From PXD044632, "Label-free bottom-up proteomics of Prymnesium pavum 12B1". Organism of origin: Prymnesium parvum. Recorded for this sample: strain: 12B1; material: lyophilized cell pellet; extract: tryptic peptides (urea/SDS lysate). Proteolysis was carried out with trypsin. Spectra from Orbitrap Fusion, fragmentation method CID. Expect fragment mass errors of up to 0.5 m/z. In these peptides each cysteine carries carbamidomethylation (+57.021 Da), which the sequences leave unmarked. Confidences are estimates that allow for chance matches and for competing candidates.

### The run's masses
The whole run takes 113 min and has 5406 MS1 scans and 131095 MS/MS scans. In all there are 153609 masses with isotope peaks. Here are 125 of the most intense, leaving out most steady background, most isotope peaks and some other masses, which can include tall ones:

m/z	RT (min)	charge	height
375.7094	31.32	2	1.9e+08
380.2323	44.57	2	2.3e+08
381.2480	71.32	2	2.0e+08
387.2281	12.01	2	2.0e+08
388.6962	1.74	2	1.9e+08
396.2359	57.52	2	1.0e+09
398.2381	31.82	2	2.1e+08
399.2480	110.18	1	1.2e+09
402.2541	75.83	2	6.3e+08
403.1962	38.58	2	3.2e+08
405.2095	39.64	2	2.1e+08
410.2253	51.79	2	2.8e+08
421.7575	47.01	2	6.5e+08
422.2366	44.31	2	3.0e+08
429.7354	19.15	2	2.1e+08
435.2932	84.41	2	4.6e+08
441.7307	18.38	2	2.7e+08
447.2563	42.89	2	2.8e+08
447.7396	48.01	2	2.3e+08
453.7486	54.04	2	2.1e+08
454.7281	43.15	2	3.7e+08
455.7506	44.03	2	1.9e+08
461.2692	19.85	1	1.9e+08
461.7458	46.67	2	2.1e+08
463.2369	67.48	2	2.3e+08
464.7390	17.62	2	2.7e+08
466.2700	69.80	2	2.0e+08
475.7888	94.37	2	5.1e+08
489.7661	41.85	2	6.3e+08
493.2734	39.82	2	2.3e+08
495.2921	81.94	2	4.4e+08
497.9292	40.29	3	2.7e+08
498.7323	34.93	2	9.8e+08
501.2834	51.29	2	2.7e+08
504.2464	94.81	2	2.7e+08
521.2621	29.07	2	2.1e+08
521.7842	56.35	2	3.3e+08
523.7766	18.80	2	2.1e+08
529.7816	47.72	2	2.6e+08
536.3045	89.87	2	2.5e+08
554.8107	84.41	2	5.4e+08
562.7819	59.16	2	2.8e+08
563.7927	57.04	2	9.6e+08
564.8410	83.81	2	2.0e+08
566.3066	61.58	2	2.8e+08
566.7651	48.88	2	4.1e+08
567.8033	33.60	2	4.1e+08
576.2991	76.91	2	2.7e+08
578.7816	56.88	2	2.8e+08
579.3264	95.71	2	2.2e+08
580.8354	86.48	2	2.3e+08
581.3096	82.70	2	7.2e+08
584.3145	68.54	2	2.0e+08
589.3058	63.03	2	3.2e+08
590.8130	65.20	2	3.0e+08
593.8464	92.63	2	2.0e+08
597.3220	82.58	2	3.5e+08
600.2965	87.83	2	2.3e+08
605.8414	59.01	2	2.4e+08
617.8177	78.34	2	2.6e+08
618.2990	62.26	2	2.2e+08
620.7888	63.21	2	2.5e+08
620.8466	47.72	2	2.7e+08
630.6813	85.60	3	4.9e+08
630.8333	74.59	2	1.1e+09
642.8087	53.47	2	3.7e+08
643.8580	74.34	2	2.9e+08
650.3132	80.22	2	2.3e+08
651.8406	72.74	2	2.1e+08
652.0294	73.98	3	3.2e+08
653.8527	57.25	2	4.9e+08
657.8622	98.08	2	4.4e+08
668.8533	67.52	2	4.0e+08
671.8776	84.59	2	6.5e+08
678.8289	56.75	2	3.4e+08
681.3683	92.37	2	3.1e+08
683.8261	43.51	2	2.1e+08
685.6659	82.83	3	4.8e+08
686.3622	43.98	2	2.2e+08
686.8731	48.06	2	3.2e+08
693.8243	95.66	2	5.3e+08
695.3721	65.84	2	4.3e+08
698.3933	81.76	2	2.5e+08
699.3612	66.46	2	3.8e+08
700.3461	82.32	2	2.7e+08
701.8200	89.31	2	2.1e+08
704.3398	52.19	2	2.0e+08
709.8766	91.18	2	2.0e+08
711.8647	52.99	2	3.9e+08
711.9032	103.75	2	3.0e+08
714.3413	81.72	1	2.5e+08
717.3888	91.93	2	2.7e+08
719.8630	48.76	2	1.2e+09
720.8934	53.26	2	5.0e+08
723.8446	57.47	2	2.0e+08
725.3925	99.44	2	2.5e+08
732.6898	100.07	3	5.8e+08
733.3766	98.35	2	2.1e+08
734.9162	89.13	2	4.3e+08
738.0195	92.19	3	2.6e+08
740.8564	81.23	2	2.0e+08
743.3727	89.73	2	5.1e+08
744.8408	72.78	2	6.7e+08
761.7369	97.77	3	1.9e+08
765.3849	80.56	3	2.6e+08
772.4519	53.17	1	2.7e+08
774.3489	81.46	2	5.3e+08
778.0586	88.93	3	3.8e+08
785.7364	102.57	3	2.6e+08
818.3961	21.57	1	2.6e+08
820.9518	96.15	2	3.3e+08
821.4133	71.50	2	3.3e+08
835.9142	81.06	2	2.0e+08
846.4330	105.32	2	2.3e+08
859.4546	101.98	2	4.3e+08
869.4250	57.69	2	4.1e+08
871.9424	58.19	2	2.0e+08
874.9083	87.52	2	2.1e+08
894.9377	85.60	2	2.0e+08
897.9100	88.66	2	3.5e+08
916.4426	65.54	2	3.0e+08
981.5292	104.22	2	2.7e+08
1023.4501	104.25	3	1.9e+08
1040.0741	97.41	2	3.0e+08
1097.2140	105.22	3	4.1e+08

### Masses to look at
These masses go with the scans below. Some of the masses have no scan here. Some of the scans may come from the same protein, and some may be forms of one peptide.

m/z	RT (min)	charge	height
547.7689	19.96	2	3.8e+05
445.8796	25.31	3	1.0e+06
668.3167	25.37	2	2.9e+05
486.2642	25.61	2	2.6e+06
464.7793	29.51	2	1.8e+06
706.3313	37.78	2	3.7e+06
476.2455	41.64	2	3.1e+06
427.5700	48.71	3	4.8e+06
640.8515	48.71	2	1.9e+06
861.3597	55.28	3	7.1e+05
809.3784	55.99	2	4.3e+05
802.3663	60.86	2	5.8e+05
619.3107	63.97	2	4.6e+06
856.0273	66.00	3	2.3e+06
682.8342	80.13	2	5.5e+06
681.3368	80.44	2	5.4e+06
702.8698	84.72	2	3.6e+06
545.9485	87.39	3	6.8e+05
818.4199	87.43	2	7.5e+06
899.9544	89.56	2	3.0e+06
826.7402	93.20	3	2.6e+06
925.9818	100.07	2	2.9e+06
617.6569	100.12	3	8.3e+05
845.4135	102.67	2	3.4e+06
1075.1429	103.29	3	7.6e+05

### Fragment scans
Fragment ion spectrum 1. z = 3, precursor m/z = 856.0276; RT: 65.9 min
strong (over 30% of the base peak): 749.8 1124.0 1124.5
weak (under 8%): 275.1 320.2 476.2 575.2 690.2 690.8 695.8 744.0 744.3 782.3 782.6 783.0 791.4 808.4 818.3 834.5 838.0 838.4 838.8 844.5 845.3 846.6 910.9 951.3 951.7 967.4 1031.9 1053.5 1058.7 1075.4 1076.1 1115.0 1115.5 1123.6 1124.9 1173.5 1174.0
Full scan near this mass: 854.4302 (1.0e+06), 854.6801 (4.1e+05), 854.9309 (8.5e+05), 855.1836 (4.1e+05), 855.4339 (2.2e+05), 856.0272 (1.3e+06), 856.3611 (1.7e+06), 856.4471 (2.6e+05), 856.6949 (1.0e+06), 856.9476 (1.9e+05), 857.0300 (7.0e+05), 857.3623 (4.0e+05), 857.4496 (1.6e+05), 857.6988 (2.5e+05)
Putative IDs:
1) GYVPSELMATHGEDQCTDNEGGAK | very high, 99%
Interpreted peaks:
mz,ion
275.1,y3
320.2,b3
690.8,y13²⁺
749.8,y21³⁺
783.0,y22³⁺
791.4,y8
845.3,y16²⁺
910.9,y17²⁺
951.3,y9
967.4,y18²⁺
1031.9,y19²⁺
1115.0,y21-H2O²⁺
1124.0,y21²⁺
1173.5,y22²⁺

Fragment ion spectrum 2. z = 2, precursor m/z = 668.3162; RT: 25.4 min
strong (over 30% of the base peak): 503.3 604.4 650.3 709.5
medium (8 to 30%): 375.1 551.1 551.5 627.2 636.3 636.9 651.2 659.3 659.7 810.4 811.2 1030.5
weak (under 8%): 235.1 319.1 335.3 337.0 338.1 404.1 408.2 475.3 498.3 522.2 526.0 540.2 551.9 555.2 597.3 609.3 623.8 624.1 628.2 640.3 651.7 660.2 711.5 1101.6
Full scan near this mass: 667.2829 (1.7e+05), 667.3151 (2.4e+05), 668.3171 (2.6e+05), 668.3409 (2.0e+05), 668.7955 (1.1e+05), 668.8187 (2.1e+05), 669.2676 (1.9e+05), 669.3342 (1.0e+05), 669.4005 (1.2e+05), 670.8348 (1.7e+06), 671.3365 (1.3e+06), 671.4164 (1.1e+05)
Putative IDs:
1) YAAGYTPAAGEHK | high, 90%
Interpreted peaks:
mz,ion
235.1,b2
335.3,a4
498.3,a5
551.1,y11²⁺
609.3,b6-H2O
627.2,b6
628.2,b6+i
659.3,precursor-H2O²⁺
709.5,y7
810.4,y8
1030.5,y10
1101.6,y11

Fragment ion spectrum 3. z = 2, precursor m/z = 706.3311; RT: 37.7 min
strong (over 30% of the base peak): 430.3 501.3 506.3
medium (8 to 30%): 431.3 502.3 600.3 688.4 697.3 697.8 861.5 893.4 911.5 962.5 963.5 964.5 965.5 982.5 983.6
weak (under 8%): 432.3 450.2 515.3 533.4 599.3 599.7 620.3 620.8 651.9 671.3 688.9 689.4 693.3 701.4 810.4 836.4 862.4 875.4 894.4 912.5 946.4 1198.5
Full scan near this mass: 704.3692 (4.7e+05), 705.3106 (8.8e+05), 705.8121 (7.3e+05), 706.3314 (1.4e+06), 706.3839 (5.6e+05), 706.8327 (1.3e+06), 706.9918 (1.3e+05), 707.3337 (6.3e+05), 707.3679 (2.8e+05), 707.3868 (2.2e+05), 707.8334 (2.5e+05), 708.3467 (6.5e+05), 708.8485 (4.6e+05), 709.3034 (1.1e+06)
Putative IDs:
1) TAGGYTCTVAPGTR | very high, 99%
Interpreted peaks:
mz,ion
430.3,y4
450.2,b5
501.3,y5
502.3,y5+i
533.4,b6-H2O
600.3,y6
620.3,y12²⁺
693.3,b7-H2O
697.3,precursor-H2O²⁺
701.4,y7
861.5,y8
862.4,y8+i
893.4,b9-H2O
894.4,b9-H2O+i
911.5,b9
912.5,b9+i
962.5,y9
963.5,y9+i
964.5,b10-H2O
965.5,b10-H2O+i
982.5,b10
983.6,b10+i

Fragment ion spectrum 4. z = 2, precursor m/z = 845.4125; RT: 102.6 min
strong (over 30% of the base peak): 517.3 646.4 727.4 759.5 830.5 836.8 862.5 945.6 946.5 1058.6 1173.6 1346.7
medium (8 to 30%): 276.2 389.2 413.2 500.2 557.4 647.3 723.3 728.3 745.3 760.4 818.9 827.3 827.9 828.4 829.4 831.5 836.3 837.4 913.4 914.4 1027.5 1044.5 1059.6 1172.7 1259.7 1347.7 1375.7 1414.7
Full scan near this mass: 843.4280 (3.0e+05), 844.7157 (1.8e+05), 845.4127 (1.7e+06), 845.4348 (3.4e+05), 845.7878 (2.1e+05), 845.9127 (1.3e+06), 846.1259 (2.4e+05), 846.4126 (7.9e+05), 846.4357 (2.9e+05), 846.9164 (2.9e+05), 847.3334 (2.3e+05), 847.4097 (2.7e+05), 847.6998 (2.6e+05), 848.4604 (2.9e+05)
Putative IDs:
1) EDVSSNLDALEQLTR | very high, 99%
Interpreted peaks:
mz,ion
276.2,y2
389.2,y3
413.2,b4-H2O
500.2,b5-H2O
517.3,y4
646.4,y5
647.3,y5+i
723.3,y13²⁺
727.4,b7-H2O
745.3,b7
759.5,y6
760.4,y6+i
830.5,y7
831.5,y7+i
836.8,precursor-H2O²⁺
913.4,b9-H2O
945.6,y8
946.5,y8+i
1027.5,b10-NH3
1044.5,b10
1058.6,y9
1059.6,y9+i
1172.7,y10
1173.6,b11
1259.7,y11
1346.7,y12
1347.7,y12+i
1414.7,b13

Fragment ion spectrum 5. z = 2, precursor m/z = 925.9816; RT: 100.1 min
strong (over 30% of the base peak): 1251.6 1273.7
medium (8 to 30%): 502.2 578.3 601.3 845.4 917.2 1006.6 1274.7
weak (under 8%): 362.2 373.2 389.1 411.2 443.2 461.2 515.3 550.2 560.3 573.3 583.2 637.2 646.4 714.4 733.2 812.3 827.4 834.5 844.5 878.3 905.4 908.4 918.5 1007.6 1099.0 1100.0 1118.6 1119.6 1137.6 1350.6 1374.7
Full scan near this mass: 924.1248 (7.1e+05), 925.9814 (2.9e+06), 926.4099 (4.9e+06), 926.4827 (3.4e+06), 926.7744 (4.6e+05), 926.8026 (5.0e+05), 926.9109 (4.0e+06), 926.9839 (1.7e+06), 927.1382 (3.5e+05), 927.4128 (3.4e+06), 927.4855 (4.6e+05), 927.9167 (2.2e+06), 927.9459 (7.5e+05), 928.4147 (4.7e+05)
Putative IDs:
1) VVDYTPGITASTMLNIR | very high, 98%
Interpreted peaks:
mz,ion
515.3,y4
550.2,a5
578.3,b5
646.4,y5
714.4,b7-H2O
827.4,b8-H2O
834.5,y7
845.4,b8
905.4,y8
917.2,precursor-H2O²⁺
918.5,a9
1006.6,y9
1007.6,y9+i
1273.7,y12
1274.7,y12+i
1374.7,y13

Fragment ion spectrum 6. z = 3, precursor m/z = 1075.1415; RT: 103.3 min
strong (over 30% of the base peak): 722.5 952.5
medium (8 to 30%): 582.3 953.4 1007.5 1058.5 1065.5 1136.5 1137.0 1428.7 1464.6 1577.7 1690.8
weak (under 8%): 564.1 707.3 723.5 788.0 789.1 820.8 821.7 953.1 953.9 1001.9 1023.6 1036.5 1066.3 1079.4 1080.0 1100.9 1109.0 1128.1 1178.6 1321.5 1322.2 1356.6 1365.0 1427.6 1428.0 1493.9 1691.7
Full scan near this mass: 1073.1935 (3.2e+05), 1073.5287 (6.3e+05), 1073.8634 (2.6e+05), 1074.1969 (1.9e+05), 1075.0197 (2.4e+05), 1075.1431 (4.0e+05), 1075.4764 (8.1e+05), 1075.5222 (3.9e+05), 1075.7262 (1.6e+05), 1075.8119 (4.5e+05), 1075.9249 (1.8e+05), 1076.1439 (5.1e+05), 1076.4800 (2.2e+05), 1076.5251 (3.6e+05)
Putative IDs:
1) APGDAAVPNTLGYGANDCDDALIPDYVNGCK | high, 90%
Interpreted peaks:
mz,ion
582.3,b7
722.5,y6-H2O
723.5,y6-H2O+i
952.5,y8
1007.5,b11
1023.6,b21²⁺
1036.5,a12
1065.5,y9
1066.3,y9+i
1080.0,b22²⁺
1109.0,y20²⁺
1136.5,b23²⁺
1178.6,y10
1321.5,y24²⁺

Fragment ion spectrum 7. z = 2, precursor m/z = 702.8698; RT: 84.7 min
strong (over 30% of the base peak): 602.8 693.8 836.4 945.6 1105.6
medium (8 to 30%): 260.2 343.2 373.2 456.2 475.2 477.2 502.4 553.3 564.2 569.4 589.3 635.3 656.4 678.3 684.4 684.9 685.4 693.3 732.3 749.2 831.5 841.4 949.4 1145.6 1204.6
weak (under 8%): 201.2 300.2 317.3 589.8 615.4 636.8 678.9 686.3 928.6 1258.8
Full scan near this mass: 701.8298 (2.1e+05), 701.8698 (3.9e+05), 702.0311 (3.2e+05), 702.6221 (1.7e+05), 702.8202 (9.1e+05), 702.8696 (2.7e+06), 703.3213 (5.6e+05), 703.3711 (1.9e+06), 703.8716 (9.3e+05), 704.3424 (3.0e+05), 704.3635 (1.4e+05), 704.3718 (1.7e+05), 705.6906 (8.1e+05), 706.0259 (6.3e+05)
Putative IDs:
1) SIVCNESLEILK | very high, 99%
Interpreted peaks:
mz,ion
201.2,b2
260.2,y2
300.2,b3
373.2,y3
502.4,y4
553.3,y9²⁺
602.8,y10²⁺
615.4,y5
684.4,y6-H2O
693.8,precursor-H2O²⁺
831.5,y7
928.6,y8-NH3
945.6,y8
1105.6,y9
1145.6,b10
1204.6,y10
1258.8,b11

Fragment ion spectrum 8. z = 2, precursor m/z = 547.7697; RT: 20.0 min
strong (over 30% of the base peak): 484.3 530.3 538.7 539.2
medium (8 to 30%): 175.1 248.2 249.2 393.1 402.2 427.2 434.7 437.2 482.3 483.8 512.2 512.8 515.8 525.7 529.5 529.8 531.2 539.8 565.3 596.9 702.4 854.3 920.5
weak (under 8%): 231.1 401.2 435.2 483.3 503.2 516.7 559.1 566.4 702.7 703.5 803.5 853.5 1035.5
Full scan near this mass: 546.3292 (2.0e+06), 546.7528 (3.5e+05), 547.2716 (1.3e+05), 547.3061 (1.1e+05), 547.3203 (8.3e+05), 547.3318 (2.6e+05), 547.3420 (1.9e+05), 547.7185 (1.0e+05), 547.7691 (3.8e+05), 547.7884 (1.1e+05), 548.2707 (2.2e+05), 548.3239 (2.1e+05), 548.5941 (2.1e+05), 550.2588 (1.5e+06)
Putative IDs:
1) AGYTHQYVR | very high, 99%
Interpreted peaks:
mz,ion
175.1,y1
393.1,b4
402.2,y6²⁺ or b7-H2O²⁺
437.2,y3
483.8,y7²⁺
503.2,y8-H2O²⁺
512.2,b5-H2O or y8²⁺
530.3,b5
531.2,b5+i
538.7,precursor-H2O²⁺
565.3,y4
566.4,y4+i
702.4,y5
920.5,b8

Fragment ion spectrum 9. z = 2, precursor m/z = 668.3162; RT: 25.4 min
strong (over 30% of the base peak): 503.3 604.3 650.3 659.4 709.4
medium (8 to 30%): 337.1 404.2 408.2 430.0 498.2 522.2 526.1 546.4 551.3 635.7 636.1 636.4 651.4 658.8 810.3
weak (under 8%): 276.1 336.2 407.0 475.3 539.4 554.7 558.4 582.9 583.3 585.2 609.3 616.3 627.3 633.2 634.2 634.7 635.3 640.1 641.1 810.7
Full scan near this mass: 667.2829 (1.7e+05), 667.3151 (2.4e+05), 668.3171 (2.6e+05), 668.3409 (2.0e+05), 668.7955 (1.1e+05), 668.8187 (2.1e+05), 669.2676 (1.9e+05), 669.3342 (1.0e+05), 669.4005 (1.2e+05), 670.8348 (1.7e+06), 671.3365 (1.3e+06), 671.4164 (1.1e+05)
Same precursor as scan 2 and at about the same time. Recurring here: scan 2's b6, y7, y8 and y11²⁺.
Putative IDs:
1) YAAGYTPAAGEHK | high, 90%
Interpreted peaks:
mz,ion
498.2,a5
526.1,b5
551.3,y11²⁺
609.3,b6-H2O
627.3,b6
659.4,precursor-H2O²⁺
709.4,y7
810.3,y8

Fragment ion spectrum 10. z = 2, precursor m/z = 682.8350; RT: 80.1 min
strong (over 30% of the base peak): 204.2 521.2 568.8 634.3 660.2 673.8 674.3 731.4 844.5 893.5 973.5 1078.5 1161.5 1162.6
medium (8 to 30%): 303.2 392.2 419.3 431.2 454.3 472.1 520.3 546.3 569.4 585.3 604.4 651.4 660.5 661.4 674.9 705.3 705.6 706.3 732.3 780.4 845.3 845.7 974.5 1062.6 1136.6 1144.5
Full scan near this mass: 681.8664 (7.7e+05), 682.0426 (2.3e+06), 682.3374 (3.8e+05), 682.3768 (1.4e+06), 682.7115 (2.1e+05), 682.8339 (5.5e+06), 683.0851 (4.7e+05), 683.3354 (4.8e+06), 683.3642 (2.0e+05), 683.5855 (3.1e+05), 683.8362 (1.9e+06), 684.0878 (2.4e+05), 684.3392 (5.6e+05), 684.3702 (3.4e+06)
Putative IDs:
1) DLYELANDQVGK | very high, 99%
Interpreted peaks:
mz,ion
204.2,y2
303.2,y3
392.2,b3
431.2,y4
521.2,b4
546.3,y5
568.8,y10²⁺
634.3,b5
660.2,y6
673.8,precursor-H2O²⁺
705.3,b6
731.4,y7
732.3,y7+i
844.5,y8
845.3,y8+i
973.5,y9
974.5,y9+i
1062.6,b9
1136.6,y10
1144.5,b10-NH3
1161.5,b10
1162.6,b10+i

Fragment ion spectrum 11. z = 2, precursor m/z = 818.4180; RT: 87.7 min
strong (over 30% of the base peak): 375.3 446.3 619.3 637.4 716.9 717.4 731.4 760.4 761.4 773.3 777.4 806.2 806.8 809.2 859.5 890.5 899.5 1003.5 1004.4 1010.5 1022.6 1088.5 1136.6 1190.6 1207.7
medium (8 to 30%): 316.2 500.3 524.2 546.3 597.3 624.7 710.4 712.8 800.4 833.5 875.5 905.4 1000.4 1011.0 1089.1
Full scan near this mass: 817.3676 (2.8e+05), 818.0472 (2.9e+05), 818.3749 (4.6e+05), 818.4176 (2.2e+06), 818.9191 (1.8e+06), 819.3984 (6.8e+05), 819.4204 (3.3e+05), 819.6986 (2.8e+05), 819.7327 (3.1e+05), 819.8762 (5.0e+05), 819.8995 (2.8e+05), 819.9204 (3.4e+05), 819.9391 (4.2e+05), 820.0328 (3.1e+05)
Putative IDs:
1) SEVLANYQGDIASLR | very high, 99%
Interpreted peaks:
mz,ion
316.2,b3
375.3,y3
446.3,y4
500.3,b5
597.3,b6-NH3
710.4,y13²⁺
731.4,y7
777.4,b7
809.2,precursor-H2O²⁺
859.5,y8
905.4,b8
1022.6,y9
1136.6,y10
1190.6,b11
1207.7,y11

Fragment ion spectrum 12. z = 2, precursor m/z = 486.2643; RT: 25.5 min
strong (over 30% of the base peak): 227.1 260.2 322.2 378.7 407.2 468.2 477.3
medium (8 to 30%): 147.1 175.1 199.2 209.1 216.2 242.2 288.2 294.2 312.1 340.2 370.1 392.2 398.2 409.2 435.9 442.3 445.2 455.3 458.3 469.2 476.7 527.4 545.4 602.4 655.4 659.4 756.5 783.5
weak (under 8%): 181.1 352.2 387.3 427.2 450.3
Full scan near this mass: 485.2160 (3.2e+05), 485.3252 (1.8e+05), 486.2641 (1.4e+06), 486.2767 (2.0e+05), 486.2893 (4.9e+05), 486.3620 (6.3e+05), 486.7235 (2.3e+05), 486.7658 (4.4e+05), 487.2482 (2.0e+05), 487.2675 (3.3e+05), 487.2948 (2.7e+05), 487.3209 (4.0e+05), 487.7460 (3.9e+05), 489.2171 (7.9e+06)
Putative IDs:
1) TGGPGGSAVIR | very high, 99%
Interpreted peaks:
mz,ion
175.1,y1
216.2,b3
288.2,y2
352.2,b5-H2O
370.1,b5
378.7,y8²⁺
387.3,y3
407.2,y9²⁺
409.2,b6-H2O
427.2,b6
435.9,y10²⁺
458.3,y4
477.3,precursor-H2O²⁺
527.4,y5-H2O
545.4,y5
602.4,y6
659.4,y7
756.5,y8

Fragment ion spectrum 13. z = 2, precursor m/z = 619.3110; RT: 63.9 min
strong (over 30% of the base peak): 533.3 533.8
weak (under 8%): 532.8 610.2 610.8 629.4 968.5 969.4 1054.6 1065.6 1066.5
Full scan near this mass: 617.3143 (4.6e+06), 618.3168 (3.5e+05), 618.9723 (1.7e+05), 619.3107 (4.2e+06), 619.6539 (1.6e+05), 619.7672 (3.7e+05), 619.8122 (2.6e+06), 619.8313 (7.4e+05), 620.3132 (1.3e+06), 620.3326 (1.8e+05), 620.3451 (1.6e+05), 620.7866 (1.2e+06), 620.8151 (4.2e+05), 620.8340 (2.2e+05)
Putative IDs:
1) TAPPGYAYIER | low, 60%
Interpreted peaks:
mz,ion
533.3,y9²⁺
968.5,y8
969.4,y8+i
1065.6,y9
1066.5,y9+i

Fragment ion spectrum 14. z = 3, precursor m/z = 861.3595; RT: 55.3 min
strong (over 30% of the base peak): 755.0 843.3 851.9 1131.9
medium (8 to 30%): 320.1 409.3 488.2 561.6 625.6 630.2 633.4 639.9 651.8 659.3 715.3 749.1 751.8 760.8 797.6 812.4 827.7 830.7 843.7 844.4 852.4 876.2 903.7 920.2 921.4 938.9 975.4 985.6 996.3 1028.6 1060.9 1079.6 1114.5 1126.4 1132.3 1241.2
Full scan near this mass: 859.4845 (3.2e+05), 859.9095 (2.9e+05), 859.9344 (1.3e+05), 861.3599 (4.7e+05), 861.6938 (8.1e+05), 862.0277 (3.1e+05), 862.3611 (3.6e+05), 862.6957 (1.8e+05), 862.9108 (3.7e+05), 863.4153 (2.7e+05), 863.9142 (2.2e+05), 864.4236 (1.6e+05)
Compared with scan 1, the neutral mass is about 16.00 Da heavier. Shared peaks include that scan's b3. Moved by the same mass, divided by the ion's charge: that scan's y18²⁺ to 975.4, y21²⁺ to 1131.9, y21³⁺ to 755.0.
Putative IDs:
1) GYVPSELM(+15.99)ATHGEDQCTDNEGGAK | low, 60%
Interpreted peaks:
mz,ion
320.1,b3
630.2,b12²⁺
633.4,b6
755.0,y21³⁺
975.4,y18²⁺
1079.6,y10
1126.4,b20²⁺
1131.9,y21²⁺

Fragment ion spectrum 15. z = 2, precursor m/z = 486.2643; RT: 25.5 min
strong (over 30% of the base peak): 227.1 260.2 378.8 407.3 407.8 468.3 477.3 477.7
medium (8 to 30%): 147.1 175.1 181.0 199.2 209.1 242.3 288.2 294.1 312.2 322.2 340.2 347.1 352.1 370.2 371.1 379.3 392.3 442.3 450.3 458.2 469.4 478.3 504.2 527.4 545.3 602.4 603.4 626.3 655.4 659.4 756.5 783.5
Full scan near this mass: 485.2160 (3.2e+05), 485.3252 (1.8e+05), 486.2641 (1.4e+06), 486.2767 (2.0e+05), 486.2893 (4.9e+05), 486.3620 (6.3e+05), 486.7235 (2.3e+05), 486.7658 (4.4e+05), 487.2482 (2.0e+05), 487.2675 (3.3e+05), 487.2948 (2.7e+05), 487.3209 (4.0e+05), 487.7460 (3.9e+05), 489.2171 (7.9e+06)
The same precursor as scan 12 and at about the same time. The peaks in common include scan 12's y2, y4, y5, y6, y7, y8, y8²⁺ and y9²⁺.
Putative IDs:
1) TGGPGGSAVIR | very high, 99%
Interpreted peaks:
mz,ion
175.1,y1
288.2,y2
352.1,b5-H2O
370.2,b5
378.8,y8²⁺
407.3,y9²⁺
458.2,y4
477.3,precursor-H2O²⁺
527.4,y5-H2O
545.3,y5
602.4,y6
603.4,y6+i
659.4,y7
756.5,y8

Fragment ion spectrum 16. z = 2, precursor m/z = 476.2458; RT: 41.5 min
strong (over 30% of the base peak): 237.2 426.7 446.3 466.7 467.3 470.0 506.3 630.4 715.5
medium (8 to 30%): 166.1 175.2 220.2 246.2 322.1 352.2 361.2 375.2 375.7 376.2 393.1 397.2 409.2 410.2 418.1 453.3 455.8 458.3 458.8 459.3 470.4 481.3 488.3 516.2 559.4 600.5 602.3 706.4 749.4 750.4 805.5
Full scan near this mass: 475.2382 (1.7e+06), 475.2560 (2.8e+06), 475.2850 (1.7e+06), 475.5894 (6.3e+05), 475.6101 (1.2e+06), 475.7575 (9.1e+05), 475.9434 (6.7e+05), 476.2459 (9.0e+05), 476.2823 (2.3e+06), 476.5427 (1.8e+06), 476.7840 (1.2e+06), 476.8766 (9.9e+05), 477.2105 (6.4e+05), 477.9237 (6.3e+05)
Putative IDs:
1) TGYALPSSR | high, 95%
Interpreted peaks:
mz,ion
175.2,y1
322.1,b3
375.2,b4-H2O
393.1,b4
446.3,y4
467.3,precursor-H2O²⁺
488.3,b5-H2O
506.3,b5
559.4,y5
630.4,y6
749.4,a8

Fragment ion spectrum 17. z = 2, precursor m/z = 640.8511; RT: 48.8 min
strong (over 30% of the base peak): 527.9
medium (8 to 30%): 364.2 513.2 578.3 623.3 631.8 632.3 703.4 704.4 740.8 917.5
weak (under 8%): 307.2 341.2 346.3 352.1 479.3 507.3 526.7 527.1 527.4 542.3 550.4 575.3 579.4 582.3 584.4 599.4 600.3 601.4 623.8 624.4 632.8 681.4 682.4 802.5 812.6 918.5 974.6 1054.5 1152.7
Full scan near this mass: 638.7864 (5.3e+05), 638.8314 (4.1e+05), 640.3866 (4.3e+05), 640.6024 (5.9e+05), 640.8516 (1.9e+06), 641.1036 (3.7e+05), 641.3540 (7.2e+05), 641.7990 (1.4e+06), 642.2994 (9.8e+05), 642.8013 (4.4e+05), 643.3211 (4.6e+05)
Putative IDs:
1) LIHDVPVTVCK | very high, 99%
Interpreted peaks:
mz,ion
307.2,y2
346.3,b3-H2O
352.1,y6²⁺
364.2,b3
479.3,b4
507.3,y4
527.9,y9²⁺
550.4,a5
578.3,b5
579.4,b5+i
584.4,y10²⁺
631.8,precursor-H2O²⁺
703.4,y6
704.4,y6+i
802.5,y7
917.5,y8
918.5,y8+i
974.6,b9
1054.5,y9

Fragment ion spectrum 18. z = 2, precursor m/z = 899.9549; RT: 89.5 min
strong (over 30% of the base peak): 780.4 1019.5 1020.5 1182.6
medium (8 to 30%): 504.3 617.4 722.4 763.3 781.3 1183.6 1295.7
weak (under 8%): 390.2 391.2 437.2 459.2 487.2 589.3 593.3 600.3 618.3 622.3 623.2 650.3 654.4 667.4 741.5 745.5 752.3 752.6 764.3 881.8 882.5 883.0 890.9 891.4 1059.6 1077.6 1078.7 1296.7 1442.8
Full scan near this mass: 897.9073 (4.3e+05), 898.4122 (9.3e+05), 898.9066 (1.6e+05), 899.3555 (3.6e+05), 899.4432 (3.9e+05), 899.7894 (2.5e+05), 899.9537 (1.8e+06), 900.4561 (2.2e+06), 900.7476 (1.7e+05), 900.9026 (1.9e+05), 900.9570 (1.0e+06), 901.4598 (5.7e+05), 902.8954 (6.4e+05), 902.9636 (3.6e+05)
Putative IDs:
1) LNEFIYPTVNNGVYR | high, 90%
Interpreted peaks:
mz,ion
437.2,y3
487.2,b4-NH3
504.3,b4
600.3,b5-NH3
617.4,b5
618.3,b5+i
722.4,y6
763.3,b6-NH3
764.3,b6-NH3+i
780.4,b6
781.3,b6+i
890.9,precursor-H2O²⁺
1019.5,y9
1020.5,y9+i
1059.6,b9-H2O
1077.6,b9
1078.7,b9+i
1182.6,y10
1183.6,y10+i
1295.7,y11
1296.7,y11+i
1442.8,y12

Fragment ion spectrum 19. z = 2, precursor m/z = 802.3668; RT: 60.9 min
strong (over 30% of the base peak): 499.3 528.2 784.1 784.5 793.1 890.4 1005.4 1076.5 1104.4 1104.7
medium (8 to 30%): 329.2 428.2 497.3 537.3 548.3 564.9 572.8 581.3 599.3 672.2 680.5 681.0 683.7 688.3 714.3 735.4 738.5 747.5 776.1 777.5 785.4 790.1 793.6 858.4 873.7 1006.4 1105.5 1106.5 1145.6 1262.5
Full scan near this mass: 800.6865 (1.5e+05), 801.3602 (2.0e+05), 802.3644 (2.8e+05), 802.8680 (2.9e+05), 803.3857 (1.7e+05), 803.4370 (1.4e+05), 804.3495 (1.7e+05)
Putative IDs:
1) AQAAWADGGDIAADGSK | high, 90%
Interpreted peaks:
mz,ion
528.2,b5
548.3,y6
581.3,b6-H2O
599.3,b6
714.3,b7
793.1,precursor-H2O²⁺
890.4,y10
1005.4,y11
1006.4,y11+i
1076.5,y12
1262.5,y13

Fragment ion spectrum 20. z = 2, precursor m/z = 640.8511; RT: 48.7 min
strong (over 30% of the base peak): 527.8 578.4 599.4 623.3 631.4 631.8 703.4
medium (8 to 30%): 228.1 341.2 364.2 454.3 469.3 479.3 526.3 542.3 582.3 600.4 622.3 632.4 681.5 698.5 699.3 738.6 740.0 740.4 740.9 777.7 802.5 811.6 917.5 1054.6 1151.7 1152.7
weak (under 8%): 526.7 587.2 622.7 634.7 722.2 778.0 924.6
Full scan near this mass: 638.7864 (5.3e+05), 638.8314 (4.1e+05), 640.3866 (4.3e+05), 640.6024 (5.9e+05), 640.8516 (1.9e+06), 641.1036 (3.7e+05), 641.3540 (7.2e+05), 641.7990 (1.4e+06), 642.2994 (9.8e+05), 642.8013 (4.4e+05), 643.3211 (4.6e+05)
The same precursor as scan 17 and at about the same time. Shared peaks include that scan's b3, b4, b5, y6, y7, y8, y9 and y9²⁺.
Putative IDs:
1) LIHDVPVTVCK | high, 90%
Interpreted peaks:
mz,ion
364.2,b3
479.3,b4
527.8,y9²⁺
578.4,b5
631.8,precursor-H2O²⁺
703.4,y6
802.5,y7
917.5,y8
1054.6,y9

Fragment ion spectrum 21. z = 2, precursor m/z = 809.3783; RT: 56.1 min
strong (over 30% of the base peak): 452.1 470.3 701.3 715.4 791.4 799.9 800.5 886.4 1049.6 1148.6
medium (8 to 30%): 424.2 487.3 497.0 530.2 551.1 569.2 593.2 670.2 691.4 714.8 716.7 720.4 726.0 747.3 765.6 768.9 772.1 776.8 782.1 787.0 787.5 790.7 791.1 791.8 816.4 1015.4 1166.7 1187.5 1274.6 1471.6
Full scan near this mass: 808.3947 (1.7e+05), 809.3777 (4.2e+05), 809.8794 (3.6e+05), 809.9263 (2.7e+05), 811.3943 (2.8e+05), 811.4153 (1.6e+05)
Putative IDs:
1) ESPGVVYGNPDQPMK | high, 90%
Interpreted peaks:
mz,ion
452.1,b5-H2O
470.3,b5
551.1,b6-H2O
569.2,b6
701.3,y13²⁺
715.4,y6
799.9,precursor-H2O²⁺
886.4,y8
1049.6,y9
1148.6,y10
1471.6,b14

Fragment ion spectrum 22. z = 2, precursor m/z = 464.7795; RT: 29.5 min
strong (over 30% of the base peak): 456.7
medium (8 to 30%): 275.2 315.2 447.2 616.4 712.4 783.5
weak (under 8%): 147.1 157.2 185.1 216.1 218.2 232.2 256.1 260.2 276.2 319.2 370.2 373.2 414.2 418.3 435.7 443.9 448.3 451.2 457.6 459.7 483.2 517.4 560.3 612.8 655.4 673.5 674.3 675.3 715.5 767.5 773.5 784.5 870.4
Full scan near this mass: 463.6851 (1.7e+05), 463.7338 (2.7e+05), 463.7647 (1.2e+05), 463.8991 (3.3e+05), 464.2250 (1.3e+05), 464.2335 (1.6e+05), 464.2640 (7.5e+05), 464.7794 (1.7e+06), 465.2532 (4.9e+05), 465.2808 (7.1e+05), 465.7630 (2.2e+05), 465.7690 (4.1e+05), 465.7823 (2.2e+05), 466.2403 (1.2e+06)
Putative IDs: unassigned

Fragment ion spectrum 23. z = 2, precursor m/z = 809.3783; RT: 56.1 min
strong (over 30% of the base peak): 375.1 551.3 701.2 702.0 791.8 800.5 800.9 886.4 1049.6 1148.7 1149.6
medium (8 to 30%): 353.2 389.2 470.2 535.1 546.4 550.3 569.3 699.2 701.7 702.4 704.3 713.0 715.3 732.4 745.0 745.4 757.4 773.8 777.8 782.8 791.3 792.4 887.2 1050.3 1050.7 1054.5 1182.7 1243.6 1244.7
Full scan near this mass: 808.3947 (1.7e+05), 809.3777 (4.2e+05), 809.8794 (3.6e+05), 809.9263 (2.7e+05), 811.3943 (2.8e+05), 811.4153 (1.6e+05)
The same precursor as scan 21 and at about the same time. Shared peaks include scan 21's b5, b6, y6, y8, y9, y10 and y13²⁺.
Putative IDs:
1) ESPGVVYGNPDQPMK | very high, 99%
Interpreted peaks:
mz,ion
353.2,b4-H2O
375.1,y3
470.2,b5
551.3,b6-H2O
569.3,b6
701.2,y13²⁺
715.3,y6
732.4,b7
745.0,y14²⁺
800.5,precursor-H2O²⁺
886.4,y8
1049.6,y9
1148.7,y10
1149.6,y10+i
1243.6,b12
1244.7,b12+i

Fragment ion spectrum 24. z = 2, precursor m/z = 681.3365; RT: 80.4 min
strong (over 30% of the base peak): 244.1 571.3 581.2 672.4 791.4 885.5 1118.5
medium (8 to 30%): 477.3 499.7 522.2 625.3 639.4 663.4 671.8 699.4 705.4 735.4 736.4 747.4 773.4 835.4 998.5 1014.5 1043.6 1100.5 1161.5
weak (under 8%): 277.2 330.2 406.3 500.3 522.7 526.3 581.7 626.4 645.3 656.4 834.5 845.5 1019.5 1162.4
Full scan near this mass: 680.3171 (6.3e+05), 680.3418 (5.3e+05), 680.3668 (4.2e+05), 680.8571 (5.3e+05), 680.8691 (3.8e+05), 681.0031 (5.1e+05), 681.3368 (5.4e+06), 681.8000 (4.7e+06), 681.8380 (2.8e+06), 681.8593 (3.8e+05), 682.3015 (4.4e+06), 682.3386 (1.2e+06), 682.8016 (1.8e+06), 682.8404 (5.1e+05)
Putative IDs:
1) VTFEWQPTEPK | very high, 99%
Interpreted peaks:
mz,ion
244.1,y2
277.2,y5-H2O²⁺
330.2,b3-H2O
477.3,b4
571.3,y5
581.2,y9²⁺
645.3,b5-H2O
663.4,b5
672.4,precursor-H2O²⁺
699.4,y6
773.4,b6-H2O
791.4,b6
885.5,y7
1014.5,y8
1100.5,b9-H2O
1118.5,b9
1161.5,y9
1162.4,y9+i

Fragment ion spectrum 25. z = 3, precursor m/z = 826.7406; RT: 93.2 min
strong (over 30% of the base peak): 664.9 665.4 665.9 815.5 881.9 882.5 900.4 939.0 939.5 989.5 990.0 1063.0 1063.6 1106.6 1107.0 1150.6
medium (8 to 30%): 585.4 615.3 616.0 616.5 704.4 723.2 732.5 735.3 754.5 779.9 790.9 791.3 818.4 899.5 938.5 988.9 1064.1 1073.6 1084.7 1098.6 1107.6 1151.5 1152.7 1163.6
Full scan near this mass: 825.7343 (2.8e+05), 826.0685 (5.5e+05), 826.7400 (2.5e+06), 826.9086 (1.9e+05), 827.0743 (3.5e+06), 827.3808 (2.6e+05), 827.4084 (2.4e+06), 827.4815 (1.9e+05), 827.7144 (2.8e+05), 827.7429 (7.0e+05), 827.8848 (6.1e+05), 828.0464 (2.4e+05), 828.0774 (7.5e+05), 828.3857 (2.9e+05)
Putative IDs:
1) GPLSFTNGFNDVRPANSPIMSTR | high, 90%
Interpreted peaks:
mz,ion
585.4,b6-H2O
615.3,y11²⁺
664.9,y12²⁺
704.4,y6
791.3,y7
881.9,y16²⁺
938.5,y17²⁺
989.5,y18²⁺
1063.0,y19²⁺
1073.6,y10
1150.6,b11
1151.5,b11+i

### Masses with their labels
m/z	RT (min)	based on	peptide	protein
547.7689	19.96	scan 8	AGYTHQYVR	Amine oxidase (A0AB34IAU5)
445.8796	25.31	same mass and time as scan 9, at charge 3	YAAGYTPAAGEHK	Alpha-galactosidase (A0AB34JRG3)
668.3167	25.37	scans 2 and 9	YAAGYTPAAGEHK	Alpha-galactosidase (A0AB34JRG3)
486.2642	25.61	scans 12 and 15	TGGPGGSAVIR	Alpha-galactosidase (A0AB34JRG3)
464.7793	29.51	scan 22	unknown	-
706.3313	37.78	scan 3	TAGGYTCTVAPGTR	GST C-terminal domain-containing protein (A0AB34K7T5)
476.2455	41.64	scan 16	TGYALPSSR	Amine oxidase (A0AB34IAU5)
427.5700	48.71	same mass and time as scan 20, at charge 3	LIHDVPVTVCK	Amine oxidase (A0AB34IAU5)
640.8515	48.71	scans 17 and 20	LIHDVPVTVCK	Amine oxidase (A0AB34IAU5)
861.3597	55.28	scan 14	GYVPSELM(+15.99)ATHGEDQCTDNEGGAK (uncertain)	Amine oxidase (A0AB34IAU5), if the peptide is right
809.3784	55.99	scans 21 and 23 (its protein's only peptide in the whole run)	ESPGVVYGNPDQPMK	Polygalacturonase (A0AB34JU39) (rests on one peptide)
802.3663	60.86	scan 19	AQAAWADGGDIAADGSK	RING-type E3 ubiquitin transferase (A0AB34KCD7)
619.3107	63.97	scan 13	TAPPGYAYIER (uncertain)	Amine oxidase (A0AB34IAU5), if the peptide is right
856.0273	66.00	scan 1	GYVPSELMATHGEDQCTDNEGGAK	Amine oxidase (A0AB34IAU5)
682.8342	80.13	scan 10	DLYELANDQVGK	GST C-terminal domain-containing protein (A0AB34K7T5)
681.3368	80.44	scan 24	VTFEWQPTEPK	Amine oxidase (A0AB34IAU5)
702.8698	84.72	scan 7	SIVCNESLEILK	GST C-terminal domain-containing protein (A0AB34K7T5)
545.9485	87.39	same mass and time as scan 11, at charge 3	SEVLANYQGDIASLR	Alpha-galactosidase (A0AB34JRG3)
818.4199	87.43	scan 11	SEVLANYQGDIASLR	Alpha-galactosidase (A0AB34JRG3)
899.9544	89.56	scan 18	LNEFIYPTVNNGVYR	GST C-terminal domain-containing protein (A0AB34K7T5)
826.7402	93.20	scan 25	GPLSFTNGFNDVRPANSPIMSTR	Amine oxidase (A0AB34IAU5)
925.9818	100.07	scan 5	VVDYTPGITASTMLNIR	Amine oxidase (A0AB34IAU5)
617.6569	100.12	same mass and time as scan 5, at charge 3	VVDYTPGITASTMLNIR	Amine oxidase (A0AB34IAU5)
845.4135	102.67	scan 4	EDVSSNLDALEQLTR	CobW/HypB/UreG nucleotide-binding domain-containing protein (A0AB34JYS3)
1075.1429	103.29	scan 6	APGDAAVPNTLGYGANDCDDALIPDYVNGCK	GST C-terminal domain-containing protein (A0AB34K7T5)

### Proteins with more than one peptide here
- Scans 1, 5, 8, 16, 17, 20, 24 and 25: 7 peptides of Amine oxidase (AB1Y20_014544, A0AB34IAU5). These scans cover residues 70-80, 155-165, 264-287, 303-325, 418-434, 492-500 and 530-538 of its 541 residues. Scans 13 and 14 may belong here too.
- Scans 2, 9, 11, 12 and 15: 3 peptides of Alpha-galactosidase (AB1Y20_019588, A0AB34JRG3). These scans cover residues 142-156, 378-388 and 409-421 of its 628 residues.
- Scans 3, 6, 7, 10 and 18: 5 peptides of GST C-terminal domain-containing protein (AB1Y20_000198, A0AB34K7T5). These scans cover residues 52-65, 128-158, 162-173, 186-197 and 226-240 of its 364 residues.